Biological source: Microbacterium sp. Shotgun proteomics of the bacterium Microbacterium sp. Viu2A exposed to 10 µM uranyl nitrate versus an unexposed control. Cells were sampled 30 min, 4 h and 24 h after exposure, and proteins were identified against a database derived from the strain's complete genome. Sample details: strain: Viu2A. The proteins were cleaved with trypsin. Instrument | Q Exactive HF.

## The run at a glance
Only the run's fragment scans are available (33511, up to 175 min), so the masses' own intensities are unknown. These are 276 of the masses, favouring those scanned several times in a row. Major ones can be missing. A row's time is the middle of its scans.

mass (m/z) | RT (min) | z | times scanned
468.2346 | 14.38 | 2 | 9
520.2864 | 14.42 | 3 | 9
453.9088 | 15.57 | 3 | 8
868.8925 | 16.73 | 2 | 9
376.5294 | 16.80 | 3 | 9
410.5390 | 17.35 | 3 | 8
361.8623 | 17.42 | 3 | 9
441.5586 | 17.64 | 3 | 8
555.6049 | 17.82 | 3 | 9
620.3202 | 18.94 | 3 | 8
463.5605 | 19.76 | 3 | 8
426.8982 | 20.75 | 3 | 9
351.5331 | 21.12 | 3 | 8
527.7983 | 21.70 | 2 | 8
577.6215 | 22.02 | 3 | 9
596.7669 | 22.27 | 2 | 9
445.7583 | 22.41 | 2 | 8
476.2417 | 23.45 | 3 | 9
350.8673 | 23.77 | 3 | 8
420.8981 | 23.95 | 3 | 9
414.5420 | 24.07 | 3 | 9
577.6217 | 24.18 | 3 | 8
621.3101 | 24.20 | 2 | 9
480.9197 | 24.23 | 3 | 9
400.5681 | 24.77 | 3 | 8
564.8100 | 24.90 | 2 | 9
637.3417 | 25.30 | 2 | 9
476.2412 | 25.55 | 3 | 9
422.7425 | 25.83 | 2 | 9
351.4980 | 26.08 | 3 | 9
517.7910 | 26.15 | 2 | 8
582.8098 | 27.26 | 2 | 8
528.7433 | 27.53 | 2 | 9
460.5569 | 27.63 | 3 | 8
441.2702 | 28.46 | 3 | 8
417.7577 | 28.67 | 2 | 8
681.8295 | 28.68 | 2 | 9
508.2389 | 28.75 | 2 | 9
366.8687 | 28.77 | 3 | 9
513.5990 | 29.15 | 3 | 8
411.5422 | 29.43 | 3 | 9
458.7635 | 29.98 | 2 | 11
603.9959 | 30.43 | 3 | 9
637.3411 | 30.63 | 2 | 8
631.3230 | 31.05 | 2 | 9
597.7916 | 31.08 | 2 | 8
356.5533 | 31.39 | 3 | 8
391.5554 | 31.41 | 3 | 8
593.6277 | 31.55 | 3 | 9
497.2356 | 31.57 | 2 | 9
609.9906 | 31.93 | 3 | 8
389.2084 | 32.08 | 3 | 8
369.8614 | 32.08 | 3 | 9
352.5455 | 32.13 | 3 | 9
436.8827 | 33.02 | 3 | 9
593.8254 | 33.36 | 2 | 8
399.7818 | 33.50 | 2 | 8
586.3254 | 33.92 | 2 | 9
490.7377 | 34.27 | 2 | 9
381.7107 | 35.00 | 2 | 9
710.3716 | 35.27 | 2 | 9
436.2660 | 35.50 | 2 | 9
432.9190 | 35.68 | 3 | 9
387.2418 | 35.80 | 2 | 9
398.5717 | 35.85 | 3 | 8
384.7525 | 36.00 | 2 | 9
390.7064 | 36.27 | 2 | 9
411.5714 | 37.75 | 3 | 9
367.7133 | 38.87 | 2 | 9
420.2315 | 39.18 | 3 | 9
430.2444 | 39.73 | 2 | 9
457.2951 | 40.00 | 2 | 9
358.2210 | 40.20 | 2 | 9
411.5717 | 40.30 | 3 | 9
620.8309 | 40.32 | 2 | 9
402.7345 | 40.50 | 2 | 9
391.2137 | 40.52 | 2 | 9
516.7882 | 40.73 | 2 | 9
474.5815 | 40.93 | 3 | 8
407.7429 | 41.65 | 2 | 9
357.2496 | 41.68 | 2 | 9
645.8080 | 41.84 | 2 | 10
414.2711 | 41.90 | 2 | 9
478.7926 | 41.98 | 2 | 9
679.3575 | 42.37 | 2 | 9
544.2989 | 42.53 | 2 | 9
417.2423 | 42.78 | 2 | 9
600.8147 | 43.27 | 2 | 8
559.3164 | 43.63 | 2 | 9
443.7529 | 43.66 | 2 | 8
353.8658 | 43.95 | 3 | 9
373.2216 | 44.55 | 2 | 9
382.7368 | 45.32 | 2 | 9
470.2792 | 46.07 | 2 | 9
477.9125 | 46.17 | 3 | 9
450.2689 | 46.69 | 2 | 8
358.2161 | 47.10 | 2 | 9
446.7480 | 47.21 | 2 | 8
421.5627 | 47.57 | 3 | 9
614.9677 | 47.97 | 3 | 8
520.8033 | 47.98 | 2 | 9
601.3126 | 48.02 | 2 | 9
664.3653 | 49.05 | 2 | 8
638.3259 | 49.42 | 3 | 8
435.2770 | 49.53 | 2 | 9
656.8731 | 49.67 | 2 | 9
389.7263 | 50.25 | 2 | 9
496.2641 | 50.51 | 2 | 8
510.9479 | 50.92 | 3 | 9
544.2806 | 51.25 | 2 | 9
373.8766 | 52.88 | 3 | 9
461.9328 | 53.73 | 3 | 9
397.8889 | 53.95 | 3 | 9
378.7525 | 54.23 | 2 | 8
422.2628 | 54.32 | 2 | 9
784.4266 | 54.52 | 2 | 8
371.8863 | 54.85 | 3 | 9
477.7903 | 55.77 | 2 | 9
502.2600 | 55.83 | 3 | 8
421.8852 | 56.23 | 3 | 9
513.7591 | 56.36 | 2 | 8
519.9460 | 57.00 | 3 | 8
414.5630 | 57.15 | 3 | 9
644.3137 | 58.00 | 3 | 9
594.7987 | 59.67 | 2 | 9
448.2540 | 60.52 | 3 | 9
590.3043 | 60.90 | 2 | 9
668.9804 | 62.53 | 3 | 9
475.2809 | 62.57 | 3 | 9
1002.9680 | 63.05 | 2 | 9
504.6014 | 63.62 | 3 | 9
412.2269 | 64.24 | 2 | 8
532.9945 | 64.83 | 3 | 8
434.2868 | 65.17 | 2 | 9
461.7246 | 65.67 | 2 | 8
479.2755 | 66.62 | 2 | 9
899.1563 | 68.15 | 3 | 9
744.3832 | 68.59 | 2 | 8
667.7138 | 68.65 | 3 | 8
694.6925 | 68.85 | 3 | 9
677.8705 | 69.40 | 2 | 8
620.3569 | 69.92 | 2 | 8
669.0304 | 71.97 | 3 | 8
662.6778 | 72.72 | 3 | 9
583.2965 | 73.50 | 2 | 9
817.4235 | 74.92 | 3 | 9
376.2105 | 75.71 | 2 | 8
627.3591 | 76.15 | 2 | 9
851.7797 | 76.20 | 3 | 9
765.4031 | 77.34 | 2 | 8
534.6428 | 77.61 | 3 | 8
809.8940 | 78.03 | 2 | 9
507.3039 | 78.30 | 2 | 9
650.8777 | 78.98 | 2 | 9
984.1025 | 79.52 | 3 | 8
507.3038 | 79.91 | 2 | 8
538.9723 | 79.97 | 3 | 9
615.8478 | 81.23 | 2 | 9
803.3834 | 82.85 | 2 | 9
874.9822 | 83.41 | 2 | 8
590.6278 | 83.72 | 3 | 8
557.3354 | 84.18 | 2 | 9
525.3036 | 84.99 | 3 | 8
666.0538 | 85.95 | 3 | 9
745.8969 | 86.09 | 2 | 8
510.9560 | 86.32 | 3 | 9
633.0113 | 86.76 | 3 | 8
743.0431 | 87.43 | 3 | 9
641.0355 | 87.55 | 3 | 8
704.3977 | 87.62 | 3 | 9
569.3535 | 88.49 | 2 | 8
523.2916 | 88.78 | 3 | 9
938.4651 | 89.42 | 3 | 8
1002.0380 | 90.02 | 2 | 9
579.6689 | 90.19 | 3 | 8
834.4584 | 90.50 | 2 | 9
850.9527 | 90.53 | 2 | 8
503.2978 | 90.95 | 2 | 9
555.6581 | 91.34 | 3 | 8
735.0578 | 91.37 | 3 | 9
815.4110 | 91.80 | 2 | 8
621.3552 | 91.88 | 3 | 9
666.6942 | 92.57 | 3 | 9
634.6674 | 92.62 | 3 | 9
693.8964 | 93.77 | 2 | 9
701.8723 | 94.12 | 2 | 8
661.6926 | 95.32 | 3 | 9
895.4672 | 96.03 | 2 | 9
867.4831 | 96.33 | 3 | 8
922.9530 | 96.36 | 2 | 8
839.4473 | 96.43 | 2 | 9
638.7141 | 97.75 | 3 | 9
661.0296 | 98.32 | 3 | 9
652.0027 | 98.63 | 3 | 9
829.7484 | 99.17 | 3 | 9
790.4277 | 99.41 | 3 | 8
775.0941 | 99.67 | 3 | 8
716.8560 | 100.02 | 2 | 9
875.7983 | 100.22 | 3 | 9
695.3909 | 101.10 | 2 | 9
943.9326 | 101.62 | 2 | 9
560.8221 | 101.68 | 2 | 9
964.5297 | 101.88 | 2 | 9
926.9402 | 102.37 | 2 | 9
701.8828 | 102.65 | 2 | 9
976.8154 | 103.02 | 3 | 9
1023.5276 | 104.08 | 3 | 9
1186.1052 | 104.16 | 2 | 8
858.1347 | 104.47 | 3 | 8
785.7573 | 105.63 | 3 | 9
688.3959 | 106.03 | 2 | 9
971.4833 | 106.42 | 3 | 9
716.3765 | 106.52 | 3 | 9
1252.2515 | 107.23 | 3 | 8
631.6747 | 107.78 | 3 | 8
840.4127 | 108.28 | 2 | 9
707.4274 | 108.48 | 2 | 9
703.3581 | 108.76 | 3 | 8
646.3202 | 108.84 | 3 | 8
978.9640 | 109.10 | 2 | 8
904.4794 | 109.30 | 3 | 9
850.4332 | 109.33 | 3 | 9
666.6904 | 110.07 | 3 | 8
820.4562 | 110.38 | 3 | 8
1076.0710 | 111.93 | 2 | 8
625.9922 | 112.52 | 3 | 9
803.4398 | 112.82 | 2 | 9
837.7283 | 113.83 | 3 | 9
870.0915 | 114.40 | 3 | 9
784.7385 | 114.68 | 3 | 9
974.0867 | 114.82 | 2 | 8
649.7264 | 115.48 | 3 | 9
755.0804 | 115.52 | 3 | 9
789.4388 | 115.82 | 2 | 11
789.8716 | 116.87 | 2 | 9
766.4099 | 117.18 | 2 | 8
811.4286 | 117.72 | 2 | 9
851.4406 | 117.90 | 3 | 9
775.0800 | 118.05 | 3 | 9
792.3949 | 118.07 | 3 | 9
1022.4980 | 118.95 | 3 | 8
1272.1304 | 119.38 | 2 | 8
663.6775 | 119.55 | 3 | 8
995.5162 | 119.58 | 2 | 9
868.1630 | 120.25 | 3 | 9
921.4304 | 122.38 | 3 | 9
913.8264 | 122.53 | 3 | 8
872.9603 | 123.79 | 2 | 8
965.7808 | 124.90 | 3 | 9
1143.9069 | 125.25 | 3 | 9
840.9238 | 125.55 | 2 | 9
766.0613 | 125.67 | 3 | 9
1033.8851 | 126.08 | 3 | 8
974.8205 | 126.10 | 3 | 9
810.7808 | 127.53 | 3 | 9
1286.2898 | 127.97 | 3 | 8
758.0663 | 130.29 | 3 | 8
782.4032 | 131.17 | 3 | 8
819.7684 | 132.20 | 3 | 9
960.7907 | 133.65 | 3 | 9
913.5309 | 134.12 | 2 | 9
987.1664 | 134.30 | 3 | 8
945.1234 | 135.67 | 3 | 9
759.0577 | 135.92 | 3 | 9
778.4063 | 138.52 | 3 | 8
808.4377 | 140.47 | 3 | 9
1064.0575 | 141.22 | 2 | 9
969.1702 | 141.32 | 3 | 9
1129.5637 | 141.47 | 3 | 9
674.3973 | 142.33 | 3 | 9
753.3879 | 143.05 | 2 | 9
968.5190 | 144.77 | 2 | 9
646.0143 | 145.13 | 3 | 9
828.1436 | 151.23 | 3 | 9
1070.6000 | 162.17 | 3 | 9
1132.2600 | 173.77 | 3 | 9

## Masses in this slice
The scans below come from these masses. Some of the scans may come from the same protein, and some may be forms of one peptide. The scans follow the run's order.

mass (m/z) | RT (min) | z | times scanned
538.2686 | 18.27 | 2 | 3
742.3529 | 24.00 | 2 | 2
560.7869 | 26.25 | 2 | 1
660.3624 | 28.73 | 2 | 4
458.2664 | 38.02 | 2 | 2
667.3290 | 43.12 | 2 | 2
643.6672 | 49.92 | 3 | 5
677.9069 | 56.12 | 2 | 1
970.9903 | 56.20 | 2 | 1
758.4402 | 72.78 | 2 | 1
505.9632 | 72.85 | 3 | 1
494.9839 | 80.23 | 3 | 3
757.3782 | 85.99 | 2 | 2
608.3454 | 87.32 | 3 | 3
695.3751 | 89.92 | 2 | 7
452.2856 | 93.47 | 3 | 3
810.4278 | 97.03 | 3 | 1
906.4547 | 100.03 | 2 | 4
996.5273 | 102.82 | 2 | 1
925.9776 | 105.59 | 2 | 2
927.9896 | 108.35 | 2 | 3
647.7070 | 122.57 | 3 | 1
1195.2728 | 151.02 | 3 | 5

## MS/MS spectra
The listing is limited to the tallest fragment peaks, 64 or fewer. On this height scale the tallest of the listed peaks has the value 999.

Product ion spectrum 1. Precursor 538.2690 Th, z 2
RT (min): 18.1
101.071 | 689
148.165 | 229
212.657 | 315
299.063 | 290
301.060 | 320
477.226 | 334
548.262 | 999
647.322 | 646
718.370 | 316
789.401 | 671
Call: SAQAAVAAC[Carbamidomethyl]AR
Match confidence: confident
Protein: Probable cell division protein WhiA (whiA, A0A4Y4B8D2, Microbacterium maritypicum)
Fragment ions: 101.071: Imm-Q | 477.226: y4 | 548.262: y5 | 647.322: y6 | 718.370: y7 | 789.401: y8

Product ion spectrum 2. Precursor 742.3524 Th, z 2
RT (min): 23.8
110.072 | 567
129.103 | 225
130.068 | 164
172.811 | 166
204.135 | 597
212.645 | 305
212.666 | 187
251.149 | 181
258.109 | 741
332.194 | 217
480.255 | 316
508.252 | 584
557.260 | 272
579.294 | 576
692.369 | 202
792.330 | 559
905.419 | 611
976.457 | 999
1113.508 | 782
Call: AGEIHAIC[Carbamidomethyl]GENGAGK
Match confidence: confident
Protein: Sugar ABC transporter ATP-binding protein (gguA, A0ACD4BAS7, Microbacterium maritypicum)
Fragment ions: 110.072: Imm-H | 129.103: y1-H2O | 204.135: y2 | 251.149: internal-IH | 258.109: b3 | 332.194: y4 | 480.255: a5 | 508.252: b5 | 557.260: y11(2+) | 579.294: b6 | 692.369: b7 | 792.330: y8 | 905.419: y9 | 976.457: y10 | 1113.508: y11

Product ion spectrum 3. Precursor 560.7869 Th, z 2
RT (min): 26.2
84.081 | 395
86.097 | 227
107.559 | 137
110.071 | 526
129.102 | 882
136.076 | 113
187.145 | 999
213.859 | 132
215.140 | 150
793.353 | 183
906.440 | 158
Call: TILNEM[Oxidation]GAQK
Match confidence: tentative
Protein: Probable cell division protein WhiA (whiA, A0A4Y4B8D2, Microbacterium maritypicum), if the peptide is right
Fragment ions: 84.081: Imm-K-NH3 | 86.097: Imm-L/I | 129.102: y1-H2O | 187.145: a2 | 215.140: b2 | 793.353: y7 | 906.440: y8

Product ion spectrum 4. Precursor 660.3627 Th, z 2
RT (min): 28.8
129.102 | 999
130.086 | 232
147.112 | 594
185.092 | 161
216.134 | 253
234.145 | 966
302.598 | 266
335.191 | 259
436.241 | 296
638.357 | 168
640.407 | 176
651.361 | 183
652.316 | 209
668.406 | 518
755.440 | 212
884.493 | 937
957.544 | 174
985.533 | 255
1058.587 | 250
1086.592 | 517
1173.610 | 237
Call: RLTPSISETTSK
Match confidence: confident
Protein: Succinate dehydrogenase, cytochrome b556 subunit (sdhC, A0ACD4B9J3, Microbacterium maritypicum)
Fragment ions: 129.102: y1-H2O | 130.086: y1-NH3 | 147.112: y1 | 185.092: internal-PS | 216.134: y2-H2O | 234.145: y2 | 335.191: y3 | 436.241: y4 | 651.361: p-H2O(2+) | 652.316: y6 | 668.406: b6 | 755.440: b7 | 884.493: b8 | 985.533: b9 | 1058.587: a10 | 1086.592: b10 | 1173.610: b11

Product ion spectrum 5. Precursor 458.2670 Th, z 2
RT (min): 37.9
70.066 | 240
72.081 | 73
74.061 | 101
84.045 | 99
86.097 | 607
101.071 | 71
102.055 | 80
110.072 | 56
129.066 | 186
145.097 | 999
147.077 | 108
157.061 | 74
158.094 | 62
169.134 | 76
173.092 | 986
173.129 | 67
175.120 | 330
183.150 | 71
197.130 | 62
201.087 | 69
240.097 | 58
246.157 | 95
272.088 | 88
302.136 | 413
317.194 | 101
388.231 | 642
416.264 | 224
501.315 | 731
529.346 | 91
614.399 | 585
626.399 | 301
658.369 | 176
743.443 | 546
Call: TAELIAAAR
Match confidence: confident
Protein: 4-hydroxy-tetrahydrodipicolinate reductase (dapB, A0A4Y4BDY4, Microbacterium maritypicum)
Fragment ions: 74.061: a1 | 84.045: Imm-E-H2O | 86.097: Imm-L/I | 102.055: Imm-E | 145.097: a2 | 158.094: y1-NH3 | 173.092: b2 | 175.120: y1 | 201.087: internal-AE | 246.157: y2 | 302.136: b3 | 317.194: y3 | 388.231: y4 | 501.315: y5 | 614.399: y6 | 743.443: y7

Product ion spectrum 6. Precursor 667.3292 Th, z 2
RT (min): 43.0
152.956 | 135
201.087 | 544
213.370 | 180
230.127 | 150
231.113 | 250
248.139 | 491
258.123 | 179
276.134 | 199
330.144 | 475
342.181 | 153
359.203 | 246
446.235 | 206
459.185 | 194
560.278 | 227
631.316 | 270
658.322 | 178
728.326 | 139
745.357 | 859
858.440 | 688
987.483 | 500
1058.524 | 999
Call: QFAELNANSPSR
Match confidence: confident
Protein: DUF11 domain-containing protein (F6W70_02425, A0AAD3X4N1, Microbacterium maritypicum)
Fragment ions: 201.087: internal-AE | 248.139: a2 | 258.123: b2-H2O | 276.134: b2 | 330.144: b3-NH3 | 359.203: y3 | 446.235: y4 | 459.185: b4-NH3 | 560.278: y5 | 631.316: y6 | 658.322: p-H2O(2+) | 728.326: y7-NH3 | 745.357: y7 | 858.440: y8 | 987.483: y9 | 1058.524: y10

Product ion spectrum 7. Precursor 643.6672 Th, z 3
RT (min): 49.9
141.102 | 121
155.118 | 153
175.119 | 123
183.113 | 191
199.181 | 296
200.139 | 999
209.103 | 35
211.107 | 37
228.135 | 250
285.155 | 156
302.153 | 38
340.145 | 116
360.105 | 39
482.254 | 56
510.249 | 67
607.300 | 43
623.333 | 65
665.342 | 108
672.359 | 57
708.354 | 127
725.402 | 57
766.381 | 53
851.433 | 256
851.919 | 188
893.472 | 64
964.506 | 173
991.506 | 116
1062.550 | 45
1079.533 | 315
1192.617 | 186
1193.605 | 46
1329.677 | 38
Call: NIGIMAHIDAGKTTTTER
Match confidence: confident
Protein: Elongation factor G (fusA, A0A4Y4B0X9, Microbacterium maritypicum)
Fragment ions: 175.119: y1 | 200.139: a2 | 209.103: internal-AH | 211.107: b2-NH3 | 228.135: b2 | 285.155: b3 | 302.153: internal-GIM | 340.145: internal-MAH | 510.249: b10-NH3(2+) | 607.300: y5 | 665.342: y12(2+) | 708.354: y6 | 766.381: y14(2+) | 851.433: y16(2+) | 893.472: y8 | 964.506: y9 | 1079.533: y10 | 1192.617: y11 | 1329.677: y12

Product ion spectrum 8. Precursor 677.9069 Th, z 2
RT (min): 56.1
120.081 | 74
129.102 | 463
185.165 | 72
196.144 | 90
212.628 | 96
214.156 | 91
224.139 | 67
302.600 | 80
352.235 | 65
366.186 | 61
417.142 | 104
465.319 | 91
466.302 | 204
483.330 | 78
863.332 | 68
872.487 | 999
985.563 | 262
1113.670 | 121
Call: QLKLPESTVIAR
Match confidence: fairly confident
Protein: Beta-ketoacyl-[acyl-carrier-protein] synthase III (F6W70_09190, A0A4Y4B9M6, Microbacterium maritypicum)
Fragment ions: 214.156: a2 | 224.139: b2-H2O | 352.235: b3-H2O | 465.319: b4-H2O | 466.302: b4-NH3 | 483.330: b4 | 872.487: y8 | 985.563: y9 | 1113.670: y10

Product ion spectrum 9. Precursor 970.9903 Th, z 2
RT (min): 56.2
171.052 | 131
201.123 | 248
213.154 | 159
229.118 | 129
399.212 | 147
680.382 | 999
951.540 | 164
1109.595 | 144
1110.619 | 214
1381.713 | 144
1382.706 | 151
Call: DIETTGNTSAASIPLASHR
Match confidence: fairly confident
Protein: Beta-ketoacyl-[acyl-carrier-protein] synthase III (F6W70_09190, A0A4Y4B9M6, Microbacterium maritypicum)
Fragment ions: 201.123: a2 | 229.118: b2 | 399.212: y3 | 680.382: y6 | 951.540: y9 | 1109.595: y11 | 1381.713: y14 | 1382.706: y14+i

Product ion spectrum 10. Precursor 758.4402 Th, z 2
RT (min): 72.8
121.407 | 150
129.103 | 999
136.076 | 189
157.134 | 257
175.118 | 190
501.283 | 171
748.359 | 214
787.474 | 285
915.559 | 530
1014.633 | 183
Call: ALTTDVKAELVSIR
Match confidence: fairly confident
Protein: Probable cell division protein WhiA (whiA, A0A4Y4B8D2, Microbacterium maritypicum)
Fragment ions: 157.134: a2 | 175.118: y1 | 787.474: y7 | 915.559: y8 | 1014.633: y9

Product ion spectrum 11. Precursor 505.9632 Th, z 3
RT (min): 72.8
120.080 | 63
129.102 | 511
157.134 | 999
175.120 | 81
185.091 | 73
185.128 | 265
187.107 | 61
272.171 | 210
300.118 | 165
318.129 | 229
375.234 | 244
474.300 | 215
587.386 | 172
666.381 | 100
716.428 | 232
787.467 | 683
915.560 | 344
The same neutral mass as scan 10, in a different charge state and at about the same time. The peaks in common include scan 10's y1, y7 and y8.
Call: ALTTDVKAELVSIR
Match confidence: confident
Protein: Probable cell division protein WhiA (whiA, A0A4Y4B8D2, Microbacterium maritypicum)
Fragment ions: 157.134: a2 | 175.120: y1 | 185.128: b2 | 187.107: internal-VS | 300.118: internal-TTD-H2O | 318.129: internal-TTD | 375.234: y3 | 474.300: y4 | 587.386: y5 | 666.381: y12(2+) | 716.428: y6 | 787.467: y7 | 915.560: y8

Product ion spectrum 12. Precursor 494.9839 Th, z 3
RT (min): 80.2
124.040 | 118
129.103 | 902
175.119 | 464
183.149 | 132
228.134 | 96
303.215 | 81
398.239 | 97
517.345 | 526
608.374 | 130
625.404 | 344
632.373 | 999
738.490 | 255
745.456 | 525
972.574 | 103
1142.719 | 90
Call: KVLGLNLLDTIKR
Match confidence: confident
Protein: Sugar ABC transporter ATP-binding protein (gguA, A0ACD4BAS7, Microbacterium maritypicum)
Fragment ions: 175.119: y1 | 228.134: internal-LN | 303.215: y2 | 398.239: internal-LGLN | 517.345: y4 | 608.374: b6-NH3 | 625.404: b6 | 632.373: y5 | 738.490: b7 | 745.456: y6 | 972.574: y8

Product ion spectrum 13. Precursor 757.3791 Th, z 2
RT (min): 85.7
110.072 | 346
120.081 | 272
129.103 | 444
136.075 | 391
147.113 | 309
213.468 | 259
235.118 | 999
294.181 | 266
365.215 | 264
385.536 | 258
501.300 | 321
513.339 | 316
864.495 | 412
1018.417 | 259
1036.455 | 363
Call: HPDANDPFAALAFK
Match confidence: fairly confident
Protein: Elongation factor G (fusA, A0A4Y4B0X9, Microbacterium maritypicum)
Fragment ions: 110.072: Imm-H | 120.081: Imm-F | 129.103: y1-H2O | 147.113: y1 | 235.118: b2 | 294.181: y2 | 365.215: y3 | 864.495: y8 | 1036.455: b10

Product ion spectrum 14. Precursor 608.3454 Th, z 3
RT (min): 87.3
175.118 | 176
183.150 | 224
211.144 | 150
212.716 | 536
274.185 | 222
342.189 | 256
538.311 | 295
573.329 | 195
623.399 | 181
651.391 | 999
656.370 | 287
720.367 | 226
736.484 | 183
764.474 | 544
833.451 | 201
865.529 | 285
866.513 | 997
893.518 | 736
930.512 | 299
Call: RANPVLLEPLM[Oxidation]AVEVR
Match confidence: confident
Protein: Elongation factor G (fusA, A0A4Y4B0X9, Microbacterium maritypicum)
Fragment ions: 175.118: y1 | 183.150: internal-PL-CO | 211.144: internal-PL | 274.185: y2 | 342.189: b3 | 538.311: b5 | 573.329: y5 | 623.399: a6 | 651.391: b6 | 656.370: y6-CH4SO | 720.367: y6 | 736.484: a7 | 764.474: b7 | 833.451: y7 | 893.518: b8 | 930.512: y8

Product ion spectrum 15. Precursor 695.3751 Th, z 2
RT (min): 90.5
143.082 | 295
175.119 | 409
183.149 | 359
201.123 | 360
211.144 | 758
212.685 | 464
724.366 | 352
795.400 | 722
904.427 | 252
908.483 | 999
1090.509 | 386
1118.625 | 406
Call: AAEPLLATSVFDR
Match confidence: confident
Protein: ATP-dependent Clp protease proteolytic subunit (NMQ05_07515, A0ACD4B9Y4, Microbacterium maritypicum)
Fragment ions: 143.082: b2 | 175.119: y1 | 183.149: internal-PL-CO | 211.144: internal-PL | 724.366: y6 | 795.400: y7 | 908.483: y8 | 1118.625: y10

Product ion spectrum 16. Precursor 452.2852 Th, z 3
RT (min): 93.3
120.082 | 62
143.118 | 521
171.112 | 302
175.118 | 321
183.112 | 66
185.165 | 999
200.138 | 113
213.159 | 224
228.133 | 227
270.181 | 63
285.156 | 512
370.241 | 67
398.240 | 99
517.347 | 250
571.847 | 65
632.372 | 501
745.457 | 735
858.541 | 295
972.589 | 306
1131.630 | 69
Against scan 12, the neutral mass is about 128.10 Da lighter. Shared peaks include scan 12's y1, y4, y5, y6 and y8.
Call: VLGLNLLDTIKR
Match confidence: confident
Protein: Sugar ABC transporter ATP-binding protein (gguA, A0ACD4BAS7, Microbacterium maritypicum)
Fragment ions: 143.118: internal-LG-CO | 171.112: internal-LG | 175.118: y1 | 185.165: a2 | 200.138: y3-NH3(2+) | 213.159: b2 | 228.133: internal-LN | 270.181: b3 | 285.156: internal-GLN | 398.240: internal-LGLN | 517.347: y4 | 571.847: y10(2+) | 632.372: y5 | 745.457: y6 | 858.541: y7 | 972.589: y8

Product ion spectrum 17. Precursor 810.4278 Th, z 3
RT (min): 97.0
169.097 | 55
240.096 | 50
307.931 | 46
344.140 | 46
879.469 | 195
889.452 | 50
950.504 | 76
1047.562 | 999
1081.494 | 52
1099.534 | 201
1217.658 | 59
Call: LPDSVTTAEGAGIGIPAGTAYQALR
Match confidence: tentative
Protein: NADP-dependent oxidoreductase (F6W70_04460, A0AAD3ZZ67, Microbacterium maritypicum), if the peptide is right
Fragment ions: 169.097: internal-PA | 879.469: y8 | 950.504: y9 | 1047.562: y10 | 1099.534: b12 | 1217.658: y12

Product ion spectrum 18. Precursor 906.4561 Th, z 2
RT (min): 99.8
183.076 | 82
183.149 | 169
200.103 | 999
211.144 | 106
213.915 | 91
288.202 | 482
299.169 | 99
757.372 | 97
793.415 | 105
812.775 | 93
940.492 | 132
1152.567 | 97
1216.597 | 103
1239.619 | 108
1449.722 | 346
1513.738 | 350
Call: AQVPLSEM[Oxidation]FGYIGDLR
Match confidence: fairly confident
Protein: Elongation factor G (fusA, A0A4Y4B0X9, Microbacterium maritypicum)
Fragment ions: 183.076: b2-NH3 | 183.149: internal-PL-CO | 200.103: b2 | 211.144: internal-PL | 288.202: y2 | 299.169: b3 | 757.372: y13(2+) | 793.415: y7 | 940.492: y8 | 1152.567: y10-CH4SO | 1513.738: y13

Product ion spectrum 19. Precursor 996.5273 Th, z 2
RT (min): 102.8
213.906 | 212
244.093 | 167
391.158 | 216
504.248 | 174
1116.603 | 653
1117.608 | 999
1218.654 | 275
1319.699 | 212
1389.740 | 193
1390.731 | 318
Call: LFQDVATTPGQTLSWSLK
Match confidence: tentative
Protein: DUF11 domain-containing protein (F6W70_02425, A0AAD3X4N1, Microbacterium maritypicum), if the peptide is right
Fragment ions: 504.248: b4 | 1116.603: y10 | 1389.740: y13

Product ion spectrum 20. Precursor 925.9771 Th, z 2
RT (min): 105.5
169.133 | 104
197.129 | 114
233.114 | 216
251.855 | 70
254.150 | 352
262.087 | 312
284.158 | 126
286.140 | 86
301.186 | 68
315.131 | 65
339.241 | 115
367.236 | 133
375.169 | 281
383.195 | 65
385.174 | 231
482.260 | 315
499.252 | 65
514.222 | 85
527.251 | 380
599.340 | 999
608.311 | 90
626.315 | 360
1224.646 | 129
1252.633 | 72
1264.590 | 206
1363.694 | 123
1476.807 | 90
Call: AQQEGIPGTEAAVPVGLDV
Match confidence: tentative
Protein: Probable cell division protein WhiA (whiA, A0A4Y4B8D2, Microbacterium maritypicum), if the peptide is right
Fragment ions: 233.114: y2 | 254.150: internal-PVG | 286.140: internal-GLD | 315.131: internal-QEG | 367.236: internal-AVPV | 385.174: internal-PGTE | 482.260: internal-PVGLD | 514.222: b5 | 599.340: y6 | 1224.646: y13 | 1252.633: b13

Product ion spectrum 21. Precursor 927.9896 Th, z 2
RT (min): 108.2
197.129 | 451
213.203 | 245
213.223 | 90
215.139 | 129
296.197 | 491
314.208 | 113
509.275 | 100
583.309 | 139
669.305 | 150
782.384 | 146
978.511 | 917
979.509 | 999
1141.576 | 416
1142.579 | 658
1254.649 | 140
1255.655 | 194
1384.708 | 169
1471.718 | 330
Call: LTVASEIYPVLC[Carbamidomethyl]GSAFK
Match confidence: confident
Protein: Elongation factor G (fusA, A0A4Y4B0X9, Microbacterium maritypicum)
Fragment ions: 197.129: b2-H2O | 215.139: b2 | 296.197: b3-H2O | 314.208: b3 | 509.275: y5 | 583.309: b6-H2O | 669.305: y6 | 782.384: y7 | 978.511: y9 | 979.509: y9+i | 1141.576: y10 | 1254.649: y11 | 1255.655: y11+i

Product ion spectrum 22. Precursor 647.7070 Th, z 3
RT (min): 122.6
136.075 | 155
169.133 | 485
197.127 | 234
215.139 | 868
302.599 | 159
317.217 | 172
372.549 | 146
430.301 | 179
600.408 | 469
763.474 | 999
Call: EIPVPSVTAGNIYAVIGLK
Match confidence: tentative
Protein: Elongation factor G (fusA, A0A4Y4B0X9, Microbacterium maritypicum), if the peptide is right
Fragment ions: 136.075: Imm-Y | 169.133: internal-PV-CO | 197.127: internal-PV | 215.139: a2 | 317.217: y3 | 430.301: y4 | 600.408: y6 | 763.474: y7

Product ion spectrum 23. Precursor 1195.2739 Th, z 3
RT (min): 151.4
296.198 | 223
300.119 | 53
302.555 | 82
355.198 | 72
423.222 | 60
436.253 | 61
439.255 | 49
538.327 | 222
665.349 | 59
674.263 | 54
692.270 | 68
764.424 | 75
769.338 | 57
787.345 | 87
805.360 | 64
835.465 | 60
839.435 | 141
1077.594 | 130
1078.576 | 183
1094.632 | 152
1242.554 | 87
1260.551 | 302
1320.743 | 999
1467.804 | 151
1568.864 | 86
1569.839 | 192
Call: DTTTGDTLTDPAAPVVLESMTFPEPVIEVAIEPK
Match confidence: tentative
Protein: Elongation factor G (fusA, A0A4Y4B0X9, Microbacterium maritypicum), if the peptide is right
Fragment ions: 296.198: internal-PVV | 300.119: b3-H2O | 355.198: y3-H2O | 423.222: internal-PEPV | 436.253: internal-PAAPV | 439.255: internal-EPVI | 665.349: internal-PEPVIE | 674.263: b7-H2O | 692.270: b7 | 787.345: b8-H2O | 805.360: b8 | 1094.632: y10 | 1242.554: b13-H2O | 1260.551: b13 | 1320.743: y12 | 1467.804: y13 | 1568.864: y14

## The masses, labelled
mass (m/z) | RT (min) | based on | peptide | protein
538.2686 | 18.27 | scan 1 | SAQAAVAAC[Carbamidomethyl]AR | whiA
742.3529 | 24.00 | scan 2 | AGEIHAIC[Carbamidomethyl]GENGAGK | gguA
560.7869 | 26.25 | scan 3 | TILNEM[Oxidation]GAQK (uncertain) | whiA, if the peptide is right
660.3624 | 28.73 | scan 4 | RLTPSISETTSK | sdhC
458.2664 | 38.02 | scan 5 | TAELIAAAR | dapB
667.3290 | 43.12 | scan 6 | QFAELNANSPSR | DUF11 domain-containing protein (A0AAD3X4N1)
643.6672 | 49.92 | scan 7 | NIGIMAHIDAGKTTTTER | fusA
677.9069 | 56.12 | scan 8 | QLKLPESTVIAR | Beta-ketoacyl-[acyl-carrier-protein] synthase III (A0A4Y4B9M6)
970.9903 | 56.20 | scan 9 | DIETTGNTSAASIPLASHR | Beta-ketoacyl-[acyl-carrier-protein] synthase III (A0A4Y4B9M6)
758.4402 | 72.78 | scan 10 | ALTTDVKAELVSIR | whiA
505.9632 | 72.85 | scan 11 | ALTTDVKAELVSIR | whiA
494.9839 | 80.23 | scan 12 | KVLGLNLLDTIKR | gguA
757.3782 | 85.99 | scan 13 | HPDANDPFAALAFK | fusA
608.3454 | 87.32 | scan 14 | RANPVLLEPLM[Oxidation]AVEVR | fusA
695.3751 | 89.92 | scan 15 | AAEPLLATSVFDR | ATP-dependent Clp protease proteolytic subunit (A0ACD4B9Y4)
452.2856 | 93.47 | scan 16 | VLGLNLLDTIKR | gguA
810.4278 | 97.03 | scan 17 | LPDSVTTAEGAGIGIPAGTAYQALR (uncertain) | NADP-dependent oxidoreductase (A0AAD3ZZ67), if the peptide is right
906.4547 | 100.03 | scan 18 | AQVPLSEM[Oxidation]FGYIGDLR | fusA
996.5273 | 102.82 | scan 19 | LFQDVATTPGQTLSWSLK (uncertain) | DUF11 domain-containing protein (A0AAD3X4N1), if the peptide is right
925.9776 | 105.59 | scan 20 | AQQEGIPGTEAAVPVGLDV (uncertain) | whiA, if the peptide is right
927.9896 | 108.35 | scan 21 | LTVASEIYPVLC[Carbamidomethyl]GSAFK | fusA
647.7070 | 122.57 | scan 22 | EIPVPSVTAGNIYAVIGLK (uncertain) | fusA, if the peptide is right
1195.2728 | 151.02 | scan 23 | DTTTGDTLTDPAAPVVLESMTFPEPVIEVAIEPK (uncertain) | fusA, if the peptide is right

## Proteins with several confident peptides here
- Scans 1, 10 and 11: 2 peptides of Probable cell division protein WhiA (whiA, A0A4Y4B8D2, Microbacterium maritypicum). These scans cover residues 2-15 and 235-245 of its 325 residues. Scans 3 and 20 may belong here too.
- Scans 2, 12 and 16: 3 peptides of Sugar ABC transporter ATP-binding protein (gguA, A0ACD4BAS7, Microbacterium maritypicum). These scans cover residues 30-44 and 351-363 of its 513 residues.
- Scans 7, 13, 14, 18 and 21: 5 peptides of Elongation factor G (fusA, A0A4Y4B0X9, Microbacterium maritypicum). These scans cover residues 14-31, 255-271, 310-323, 606-621 and 655-670 of its 704 residues. Scans 22 and 23 may belong here too.
- Scans 8 and 9: 2 peptides of Beta-ketoacyl-[acyl-carrier-protein] synthase III (F6W70_09190, A0A4Y4B9M6, Microbacterium maritypicum). These scans cover residues 271-301 of its 333 residues.